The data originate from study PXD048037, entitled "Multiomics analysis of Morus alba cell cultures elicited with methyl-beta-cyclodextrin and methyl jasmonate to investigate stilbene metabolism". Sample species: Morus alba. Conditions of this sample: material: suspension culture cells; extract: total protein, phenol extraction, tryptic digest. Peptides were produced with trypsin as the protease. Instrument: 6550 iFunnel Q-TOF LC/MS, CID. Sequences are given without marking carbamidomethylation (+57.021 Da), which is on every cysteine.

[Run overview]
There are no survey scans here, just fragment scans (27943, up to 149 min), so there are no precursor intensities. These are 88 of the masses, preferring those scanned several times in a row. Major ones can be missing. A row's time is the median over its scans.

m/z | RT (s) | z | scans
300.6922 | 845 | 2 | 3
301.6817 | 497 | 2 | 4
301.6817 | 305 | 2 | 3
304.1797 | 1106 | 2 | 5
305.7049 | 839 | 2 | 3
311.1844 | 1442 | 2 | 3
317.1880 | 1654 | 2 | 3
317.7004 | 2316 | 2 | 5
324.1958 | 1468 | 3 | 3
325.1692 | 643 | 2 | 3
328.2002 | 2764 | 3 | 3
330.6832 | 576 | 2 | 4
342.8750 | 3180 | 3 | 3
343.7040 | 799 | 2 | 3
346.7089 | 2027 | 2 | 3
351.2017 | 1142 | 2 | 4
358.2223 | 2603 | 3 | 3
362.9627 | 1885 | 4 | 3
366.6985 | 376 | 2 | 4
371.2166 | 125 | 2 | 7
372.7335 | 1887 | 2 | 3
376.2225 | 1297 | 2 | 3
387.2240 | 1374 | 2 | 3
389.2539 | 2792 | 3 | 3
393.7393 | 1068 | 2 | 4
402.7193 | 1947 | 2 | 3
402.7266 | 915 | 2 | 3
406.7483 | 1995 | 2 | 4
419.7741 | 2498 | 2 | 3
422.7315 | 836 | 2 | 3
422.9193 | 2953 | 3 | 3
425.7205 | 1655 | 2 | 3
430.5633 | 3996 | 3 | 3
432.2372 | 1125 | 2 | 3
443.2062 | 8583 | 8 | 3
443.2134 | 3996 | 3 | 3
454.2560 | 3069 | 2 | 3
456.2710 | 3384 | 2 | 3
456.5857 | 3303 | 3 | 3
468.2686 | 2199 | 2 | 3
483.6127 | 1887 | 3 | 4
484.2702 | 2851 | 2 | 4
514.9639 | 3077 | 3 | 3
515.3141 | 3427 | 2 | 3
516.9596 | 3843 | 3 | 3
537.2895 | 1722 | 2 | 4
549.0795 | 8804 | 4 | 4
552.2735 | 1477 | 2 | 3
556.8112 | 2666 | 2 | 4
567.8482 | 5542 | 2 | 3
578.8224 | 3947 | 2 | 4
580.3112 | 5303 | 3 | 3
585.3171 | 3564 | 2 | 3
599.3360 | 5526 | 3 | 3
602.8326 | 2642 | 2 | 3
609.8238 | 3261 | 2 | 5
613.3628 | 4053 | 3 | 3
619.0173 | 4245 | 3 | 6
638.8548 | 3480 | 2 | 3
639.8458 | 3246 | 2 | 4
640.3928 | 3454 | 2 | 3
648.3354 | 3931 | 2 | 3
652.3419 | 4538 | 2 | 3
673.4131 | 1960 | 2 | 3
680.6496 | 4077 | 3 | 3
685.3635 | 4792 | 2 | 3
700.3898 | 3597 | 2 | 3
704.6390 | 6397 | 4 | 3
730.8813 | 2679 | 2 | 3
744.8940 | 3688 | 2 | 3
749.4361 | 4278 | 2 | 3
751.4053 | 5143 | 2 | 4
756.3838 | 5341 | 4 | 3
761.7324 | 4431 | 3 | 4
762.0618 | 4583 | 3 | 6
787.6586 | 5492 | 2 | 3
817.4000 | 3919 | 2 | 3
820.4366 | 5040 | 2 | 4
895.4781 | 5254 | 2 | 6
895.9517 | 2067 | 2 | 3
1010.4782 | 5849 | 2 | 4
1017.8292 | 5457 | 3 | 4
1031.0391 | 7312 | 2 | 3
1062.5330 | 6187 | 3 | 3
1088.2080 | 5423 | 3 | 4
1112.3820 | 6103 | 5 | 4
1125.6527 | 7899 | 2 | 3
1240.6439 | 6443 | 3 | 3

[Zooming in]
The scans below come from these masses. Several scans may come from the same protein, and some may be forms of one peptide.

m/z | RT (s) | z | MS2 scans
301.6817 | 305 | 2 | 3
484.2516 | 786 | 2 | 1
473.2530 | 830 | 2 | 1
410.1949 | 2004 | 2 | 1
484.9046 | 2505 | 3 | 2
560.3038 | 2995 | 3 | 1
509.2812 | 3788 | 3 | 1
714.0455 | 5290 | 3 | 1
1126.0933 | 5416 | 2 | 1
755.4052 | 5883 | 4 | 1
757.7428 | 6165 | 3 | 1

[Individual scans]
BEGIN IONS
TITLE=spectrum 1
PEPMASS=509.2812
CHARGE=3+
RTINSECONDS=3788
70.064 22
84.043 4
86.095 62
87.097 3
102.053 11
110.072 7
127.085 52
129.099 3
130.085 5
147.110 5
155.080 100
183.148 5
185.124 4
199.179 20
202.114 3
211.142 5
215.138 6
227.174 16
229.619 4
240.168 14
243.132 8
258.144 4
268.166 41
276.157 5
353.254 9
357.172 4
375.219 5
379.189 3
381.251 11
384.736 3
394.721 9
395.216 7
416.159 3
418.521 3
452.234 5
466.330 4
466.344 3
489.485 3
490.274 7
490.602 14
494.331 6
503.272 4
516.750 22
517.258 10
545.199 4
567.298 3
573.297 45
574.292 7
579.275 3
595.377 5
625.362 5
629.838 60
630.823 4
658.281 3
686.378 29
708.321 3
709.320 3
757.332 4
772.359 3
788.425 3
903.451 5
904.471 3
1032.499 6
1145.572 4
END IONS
Proposed peptide: GPILLEDYHLVEK
Probability correct: 99%
Protein: Catalase (A0A6G8IRL7, Morus alba)
Peak identities: b2 at 155.080, immonium L/I at 86.095, y10^2 at 629.838, a2 at 127.085, y9^2 at 573.297, b3 at 268.166, y11^2 at 686.378, immonium P at 70.064, y8^2 at 516.750, internal-IL-28 at 199.179, internal-IL at 227.174, a3 at 240.168, b4 at 381.251, a4 at 353.254, y6^2 at 394.721, internal-LE at 243.132, y12^3 at 490.274, immonium H at 110.072, internal-LE-28 at 215.138, b5 at 494.331, y8 at 1032.499, y5 at 625.362, internal-PI at 211.142, y7 at 903.451, y2 at 276.157, y7^2 at 452.234, y3 at 375.219, y1-17 at 130.085, internal-PI-28 at 183.148, prec-18^3 at 503.272, immonium E-18 at 84.043, y2-18 at 258.144, internal-EDYH at 545.199, y9 at 1145.572, internal-DYH at 416.159, y6 at 788.425, b10-18^2 at 567.298

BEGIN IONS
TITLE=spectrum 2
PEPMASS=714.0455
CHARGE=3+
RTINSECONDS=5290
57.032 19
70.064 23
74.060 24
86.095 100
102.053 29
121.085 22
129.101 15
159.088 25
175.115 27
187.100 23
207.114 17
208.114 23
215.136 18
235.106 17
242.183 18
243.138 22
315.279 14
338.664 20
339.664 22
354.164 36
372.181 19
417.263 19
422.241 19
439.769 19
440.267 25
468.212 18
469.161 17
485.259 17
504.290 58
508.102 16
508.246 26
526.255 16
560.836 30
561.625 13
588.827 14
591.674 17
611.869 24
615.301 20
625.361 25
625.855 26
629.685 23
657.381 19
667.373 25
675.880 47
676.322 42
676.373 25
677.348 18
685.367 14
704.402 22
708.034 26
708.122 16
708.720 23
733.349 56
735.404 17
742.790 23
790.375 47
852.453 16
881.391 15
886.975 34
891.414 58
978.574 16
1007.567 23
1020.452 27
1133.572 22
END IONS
Proposed peptide: PSLKPILEEIETGGPAAMMR
Probability correct: 90%
Protein: Ankyrin repeat domain-containing protein 2 (L484_013768, W9QLS3, Morus notabilis)
Peak identities: immonium L/I at 86.095, y9 at 891.414, b9^2 at 504.290, y7 at 733.349, y8 at 790.375, b12^2 at 675.880, y6 at 676.322, b10^2 at 560.836, y10 at 1020.452, y4 at 508.246, prec-18^3 at 708.034, b12-17^2 at 667.373, b11^2 at 625.361, immonium T at 74.060, immonium P at 70.064, b9 at 1007.567, b13^2 at 704.402, y6^2 at 338.664, b8^2 at 439.769, internal-ILEE at 485.259, b17^2 at 852.453

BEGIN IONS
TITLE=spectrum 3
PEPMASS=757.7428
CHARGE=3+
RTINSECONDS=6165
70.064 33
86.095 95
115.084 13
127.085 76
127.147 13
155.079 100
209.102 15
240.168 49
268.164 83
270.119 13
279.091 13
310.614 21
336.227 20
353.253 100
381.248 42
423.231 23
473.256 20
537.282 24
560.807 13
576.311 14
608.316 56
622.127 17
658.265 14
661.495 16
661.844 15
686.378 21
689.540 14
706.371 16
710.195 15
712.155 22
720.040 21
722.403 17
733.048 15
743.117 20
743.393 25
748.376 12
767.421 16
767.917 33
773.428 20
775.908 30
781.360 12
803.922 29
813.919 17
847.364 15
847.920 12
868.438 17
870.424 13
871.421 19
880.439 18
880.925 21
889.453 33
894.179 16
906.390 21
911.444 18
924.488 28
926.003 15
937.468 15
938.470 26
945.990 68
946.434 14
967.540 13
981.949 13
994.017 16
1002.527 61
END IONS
Compared with scan 1, the neutral mass is about 745.38 Da heavier. The peaks in common include that scan's b2, b3 and b4. Shifted by that mass, divided by the ion's charge: that scan's y6^2 to 767.421 (y12^2 here), y8^2 to 889.453 (y14^2 here), y9^2 to 945.990 (y15^2 here), y10^2 to 1002.527 (y16^2 here).
Proposed peptide: GPILLEDYHLVEK(+43.01)IANFTR
Probability correct: 55%
Not ruled out: none of these - 45%
Protein: Catalase (A0A6G8IRL7, Morus alba), if the peptide is right
Peak identities: b2 at 155.079, a4 at 353.253, immonium L/I at 86.095, b3 at 268.164, a2 at 127.085, y15^2 at 945.990, y16^2 at 1002.527, y5 at 608.316, a3 at 240.168, b4 at 381.248, immonium P at 70.064, y14^2 at 889.453, b13^2 at 775.908, y4 at 537.282, y3 at 423.231, y14-17^2 at 880.925, y14-18^2 at 880.439, y16-17^2 at 994.017, y12^2 at 767.421, y15-17^2 at 937.468, b10^2 at 576.311, y9^2 at 560.807

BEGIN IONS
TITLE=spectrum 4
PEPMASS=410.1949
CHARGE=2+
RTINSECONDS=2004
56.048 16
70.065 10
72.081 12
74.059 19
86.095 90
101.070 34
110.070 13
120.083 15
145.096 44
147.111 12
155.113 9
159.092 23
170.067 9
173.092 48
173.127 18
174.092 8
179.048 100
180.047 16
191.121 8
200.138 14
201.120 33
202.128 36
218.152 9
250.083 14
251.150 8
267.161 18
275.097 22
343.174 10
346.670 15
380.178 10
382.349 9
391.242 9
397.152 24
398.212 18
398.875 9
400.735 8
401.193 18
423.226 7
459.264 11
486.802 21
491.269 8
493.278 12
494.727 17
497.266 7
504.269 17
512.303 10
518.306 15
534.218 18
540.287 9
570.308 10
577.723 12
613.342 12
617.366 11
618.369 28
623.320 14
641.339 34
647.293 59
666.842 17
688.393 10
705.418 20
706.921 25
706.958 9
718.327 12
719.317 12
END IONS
Proposed peptide: TALHFAC
Probability correct: 99%
Protein: Ankyrin repeat domain-containing protein 2 (L484_013768, W9QLS3, Morus notabilis)
Peak identities: y1 at 179.048, immonium L/I at 86.095, y5 at 647.293, b2 at 173.092, a2 at 145.096, b6 at 641.339, y3 at 397.152, a1 at 74.059, prec-18^2 at 401.193, y4 at 534.218, immonium F at 120.083, y2 at 250.083, b6-18 at 623.320, immonium H at 110.070, y6 at 718.327, a6 at 613.342, b5 at 570.308, internal-LH at 251.150

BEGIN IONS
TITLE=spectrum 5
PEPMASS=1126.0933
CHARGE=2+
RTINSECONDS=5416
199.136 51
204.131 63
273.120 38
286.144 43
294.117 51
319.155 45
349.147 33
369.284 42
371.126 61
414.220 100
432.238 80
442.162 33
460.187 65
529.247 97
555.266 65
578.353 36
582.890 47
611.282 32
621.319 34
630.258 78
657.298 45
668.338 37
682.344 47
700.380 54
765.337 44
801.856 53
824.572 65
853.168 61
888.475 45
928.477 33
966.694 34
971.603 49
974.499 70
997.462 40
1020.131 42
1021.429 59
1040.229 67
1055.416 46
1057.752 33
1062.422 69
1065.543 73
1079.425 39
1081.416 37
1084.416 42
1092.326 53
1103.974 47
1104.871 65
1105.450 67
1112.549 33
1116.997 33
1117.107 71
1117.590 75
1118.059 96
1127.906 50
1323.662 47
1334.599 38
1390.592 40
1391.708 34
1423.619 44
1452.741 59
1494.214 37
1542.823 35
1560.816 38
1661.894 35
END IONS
Proposed peptide: ECVALLLEHGAAVTLQNLDGK
Probability correct: 90%
Protein: Ankyrin repeat domain-containing protein 2 (L484_013768, W9QLS3, Morus notabilis)
Peak identities: y4 at 432.238, prec-17^2 at 1117.590, b9 at 1065.543, prec-18^2 at 1117.107, b4 at 460.187, b5-18 at 555.266, y2 at 204.131, y14 at 1452.741, b13^2 at 682.344, y3 at 319.155, y8 at 888.475, b6-18 at 668.338, y16-17 at 1661.894, b8 at 928.477

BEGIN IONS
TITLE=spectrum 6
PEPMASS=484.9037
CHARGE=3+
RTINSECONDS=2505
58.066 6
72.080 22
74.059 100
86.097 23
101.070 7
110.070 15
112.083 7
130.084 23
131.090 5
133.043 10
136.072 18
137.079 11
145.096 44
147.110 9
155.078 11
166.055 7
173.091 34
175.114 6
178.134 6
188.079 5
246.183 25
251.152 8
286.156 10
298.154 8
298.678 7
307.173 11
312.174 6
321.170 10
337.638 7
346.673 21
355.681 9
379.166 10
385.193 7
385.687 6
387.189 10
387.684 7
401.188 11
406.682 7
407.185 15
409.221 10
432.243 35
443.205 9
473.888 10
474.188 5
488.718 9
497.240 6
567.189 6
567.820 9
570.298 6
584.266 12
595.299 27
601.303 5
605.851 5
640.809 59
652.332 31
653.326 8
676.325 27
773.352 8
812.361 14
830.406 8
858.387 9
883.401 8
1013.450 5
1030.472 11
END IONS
Against scan 4, this peptide measures about 633.31 Da heavier. Recurring here: that scan's b2 and b5. Moved by the same mass: scan 4's y1 to 812.361 (y7 here), y2 to 883.401 (y8 here), y3 to 1030.472 (y9 here).
Proposed peptide: TALHFACGYGEVK
Probability correct: 99%
Protein: Ankyrin repeat domain-containing protein 2 (L484_013768, W9QLS3, Morus notabilis)
Peak identities: y1^2 at 74.059, y11^2 at 640.809, a2 at 145.096, y4 at 432.243, b2 at 173.091, y6 at 652.332, y12^2 at 676.325, y5 at 595.299, y2 at 246.183, immonium L/I at 86.097, y1-17 at 130.084, immonium V at 72.080, immonium H at 110.070, y7 at 812.361, y10^2 at 584.266, b7^2 at 401.188, b2-18 at 155.078, y9 at 1030.472, immonium C(cam) at 133.043, b6^2 at 321.170, y1 at 147.110, b8 at 858.387, y5^2 at 298.154, y8 at 883.401, y7^2 at 406.682, b5 at 570.298, b6-18^2 at 312.174, y9-17 at 1013.450

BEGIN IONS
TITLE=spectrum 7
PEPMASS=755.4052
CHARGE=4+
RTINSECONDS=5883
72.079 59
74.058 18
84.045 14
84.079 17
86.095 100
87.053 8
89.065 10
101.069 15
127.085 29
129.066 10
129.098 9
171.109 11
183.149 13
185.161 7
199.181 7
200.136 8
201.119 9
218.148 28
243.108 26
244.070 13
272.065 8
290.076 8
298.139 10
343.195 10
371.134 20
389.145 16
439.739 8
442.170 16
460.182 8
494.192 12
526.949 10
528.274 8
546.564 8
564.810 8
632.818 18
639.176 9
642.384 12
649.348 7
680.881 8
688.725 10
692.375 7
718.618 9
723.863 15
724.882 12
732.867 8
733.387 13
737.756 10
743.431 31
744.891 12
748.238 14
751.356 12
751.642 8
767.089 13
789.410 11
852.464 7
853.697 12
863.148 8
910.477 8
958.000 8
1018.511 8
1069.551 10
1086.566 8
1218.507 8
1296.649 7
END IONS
Proposed peptide: ECVALLLEHGAAVTLQNLDGK(+43.01)TPIDVAK
Probability correct: 40%
Not ruled out: none of these - 60%
Protein: Ankyrin repeat domain-containing protein 2 (L484_013768, W9QLS3, Morus notabilis), if the peptide is right
Peak identities: immonium L/I at 86.095, immonium V at 72.079, y7 at 743.431, y2 at 218.148, internal-QN at 243.108, b3-18 at 371.134, b12^2 at 632.818, immonium K-17 at 84.079, b3 at 389.145, b4-18 at 442.170, immonium Q at 101.069, b14-18^2 at 723.863, immonium E-18 at 84.045, y6 at 642.384, b15^2 at 789.410, internal-GA at 129.066, y10-17 at 1069.551, internal-TLQ at 343.195, y2-17 at 201.119, y10 at 1086.566, b2 at 290.076, b2-18 at 272.065, b14^2 at 732.867, b4 at 460.182, b17^2 at 910.477, immonium N at 87.053, y2-18 at 200.136, b18-18^2 at 958.000, y12-17 at 1296.649

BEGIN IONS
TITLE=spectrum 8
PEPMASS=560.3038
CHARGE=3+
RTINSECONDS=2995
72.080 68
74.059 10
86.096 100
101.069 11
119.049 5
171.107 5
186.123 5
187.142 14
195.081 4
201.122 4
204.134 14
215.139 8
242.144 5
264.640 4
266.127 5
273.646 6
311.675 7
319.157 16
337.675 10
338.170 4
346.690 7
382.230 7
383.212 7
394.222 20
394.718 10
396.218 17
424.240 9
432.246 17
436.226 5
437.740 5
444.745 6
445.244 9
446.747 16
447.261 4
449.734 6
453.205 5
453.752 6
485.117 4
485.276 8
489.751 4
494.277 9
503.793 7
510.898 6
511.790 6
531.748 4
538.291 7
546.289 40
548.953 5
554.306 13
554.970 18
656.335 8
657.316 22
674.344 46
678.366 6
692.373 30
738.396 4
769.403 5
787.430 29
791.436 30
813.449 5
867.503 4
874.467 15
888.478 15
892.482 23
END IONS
Relative to scan 5, this peptide measures about 572.28 Da lighter. Recurring here: scan 5's y2, y3, y4 and y8.
Proposed peptide: LLEHGAAVTLQNLDGK
Probability correct: 90%
Protein: Ankyrin repeat domain-containing protein 2 (L484_013768, W9QLS3, Morus notabilis)
Peak identities: immonium L/I at 86.096, immonium V at 72.080, y6 at 674.344, y5 at 546.289, b8 at 791.436, b7 at 692.373, y7 at 787.430, b9 at 892.482, y6-17 at 657.316, y7^2 at 394.222, b8^2 at 396.218, y4 at 432.246, b9^2 at 446.747, y3 at 319.157, y8 at 888.478, b9-18 at 874.467, y2 at 204.134, prec-18^3 at 554.306, immonium Q at 101.069, y1^2 at 74.059, y6^2 at 337.675, y9^2 at 494.277, internal-TL at 215.139, y9-18^2 at 485.276, y6-18 at 656.335, b7^2 at 346.690, y5^2 at 273.646, y8^2 at 444.745, y8-17^2 at 436.226, b9-18^2 at 437.740, y2-18 at 186.123, internal-VT at 201.122, b14^2 at 738.396, y5-18^2 at 264.640

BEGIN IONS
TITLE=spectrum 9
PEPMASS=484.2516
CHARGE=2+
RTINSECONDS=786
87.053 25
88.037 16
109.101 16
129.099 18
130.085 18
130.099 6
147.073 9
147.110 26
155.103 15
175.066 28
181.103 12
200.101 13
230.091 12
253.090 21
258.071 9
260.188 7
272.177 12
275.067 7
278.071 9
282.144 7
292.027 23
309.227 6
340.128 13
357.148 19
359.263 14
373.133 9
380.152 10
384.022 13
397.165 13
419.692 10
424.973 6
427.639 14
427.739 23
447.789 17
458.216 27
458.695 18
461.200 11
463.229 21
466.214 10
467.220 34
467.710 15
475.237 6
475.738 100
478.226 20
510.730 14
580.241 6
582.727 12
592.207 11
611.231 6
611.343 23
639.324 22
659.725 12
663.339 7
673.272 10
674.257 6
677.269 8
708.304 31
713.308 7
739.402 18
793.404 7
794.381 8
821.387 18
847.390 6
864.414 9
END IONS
Proposed peptide: NNQHDVLK
Probability correct: 98%
Protein: Ankyrin repeat domain-containing protein 2 (L484_013768, W9QLS3, Morus notabilis)
Peak identities: prec-17^2 at 475.738, b6 at 708.304, y1 at 147.110, a1 at 87.053, y5 at 611.343, b3 at 357.148, b7 at 821.387, y1-18 at 129.099, y1-17 at 130.085, y6 at 739.402, y3 at 359.263, b3-17 at 340.128, b5-17 at 592.207, prec-18^2 at 475.237

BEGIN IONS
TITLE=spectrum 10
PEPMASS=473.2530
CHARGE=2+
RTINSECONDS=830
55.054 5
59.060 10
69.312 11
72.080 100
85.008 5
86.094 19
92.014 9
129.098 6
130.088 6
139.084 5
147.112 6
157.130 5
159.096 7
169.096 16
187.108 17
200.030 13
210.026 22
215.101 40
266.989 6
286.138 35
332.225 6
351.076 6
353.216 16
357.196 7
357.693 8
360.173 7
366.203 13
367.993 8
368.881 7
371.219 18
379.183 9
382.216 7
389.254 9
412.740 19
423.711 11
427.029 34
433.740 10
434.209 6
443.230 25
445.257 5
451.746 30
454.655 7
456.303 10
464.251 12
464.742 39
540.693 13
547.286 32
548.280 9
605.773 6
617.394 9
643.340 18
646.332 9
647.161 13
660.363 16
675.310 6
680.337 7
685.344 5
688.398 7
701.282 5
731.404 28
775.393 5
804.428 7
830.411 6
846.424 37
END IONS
Proposed peptide: VDALDK(+43.01)NK
Probability correct: 70%
Not ruled out: none of these - 30%
Protein: Ankyrin repeat domain-containing protein 2 (L484_013768, W9QLS3, Morus notabilis), if the peptide is right
Peak identities: immonium V at 72.080, b2 at 215.101, prec-17^2 at 464.742, y7 at 846.424, b3 at 286.138, y4 at 547.286, y6 at 731.404, immonium L/I at 86.094, y5-17 at 643.340, a2 at 187.108, y5 at 660.363, y6^2 at 366.203, prec-18^2 at 464.251, y7^2 at 423.711, y6-17^2 at 357.693, y6-18^2 at 357.196, y1-17 at 130.088, y1 at 147.112, b6 at 685.344

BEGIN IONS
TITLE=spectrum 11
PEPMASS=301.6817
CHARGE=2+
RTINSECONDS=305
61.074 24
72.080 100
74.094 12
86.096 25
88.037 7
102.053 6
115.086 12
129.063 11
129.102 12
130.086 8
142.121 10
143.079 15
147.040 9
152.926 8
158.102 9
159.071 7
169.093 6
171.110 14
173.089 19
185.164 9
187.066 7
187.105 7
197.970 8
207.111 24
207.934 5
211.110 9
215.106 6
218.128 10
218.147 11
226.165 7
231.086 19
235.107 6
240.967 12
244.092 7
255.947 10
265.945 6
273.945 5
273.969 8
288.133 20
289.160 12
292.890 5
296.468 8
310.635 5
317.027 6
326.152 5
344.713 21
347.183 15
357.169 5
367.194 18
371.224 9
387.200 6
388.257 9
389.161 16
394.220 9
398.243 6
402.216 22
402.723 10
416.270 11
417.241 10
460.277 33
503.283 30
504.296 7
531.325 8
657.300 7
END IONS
Proposed peptide: unidentified

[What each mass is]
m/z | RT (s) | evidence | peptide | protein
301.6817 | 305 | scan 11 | no label | -
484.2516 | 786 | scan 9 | NNQHDVLK | Ankyrin repeat domain-containing protein 2 (W9QLS3)
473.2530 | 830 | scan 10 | VDALDK(+43.01)NK (uncertain) | Ankyrin repeat domain-containing protein 2 (W9QLS3), if the peptide is right
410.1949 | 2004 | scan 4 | TALHFAC | Ankyrin repeat domain-containing protein 2 (W9QLS3)
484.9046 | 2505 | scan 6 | TALHFACGYGEVK | Ankyrin repeat domain-containing protein 2 (W9QLS3)
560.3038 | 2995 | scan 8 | LLEHGAAVTLQNLDGK | Ankyrin repeat domain-containing protein 2 (W9QLS3)
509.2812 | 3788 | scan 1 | GPILLEDYHLVEK | Catalase (A0A6G8IRL7)
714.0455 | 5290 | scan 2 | PSLKPILEEIETGGPAAMMR | Ankyrin repeat domain-containing protein 2 (W9QLS3)
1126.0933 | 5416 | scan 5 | ECVALLLEHGAAVTLQNLDGK | Ankyrin repeat domain-containing protein 2 (W9QLS3)
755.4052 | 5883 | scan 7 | ECVALLLEHGAAVTLQNLDGK(+43.01)TPIDVAK (only a guess) | Ankyrin repeat domain-containing protein 2 (W9QLS3), if the peptide is right
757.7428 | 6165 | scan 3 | GPILLEDYHLVEK(+43.01)IANFTR (uncertain) | Catalase (A0A6G8IRL7), if the peptide is right

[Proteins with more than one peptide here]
- Scans 2, 4, 5, 6, 8 and 9: 6 peptides of Ankyrin repeat domain-containing protein 2 (L484_013768, W9QLS3, Morus notabilis). These scans cover residues 245-264, 341-353, 386-406 and 415-422 of its 430 residues. Scans 7 and 10 may belong here too.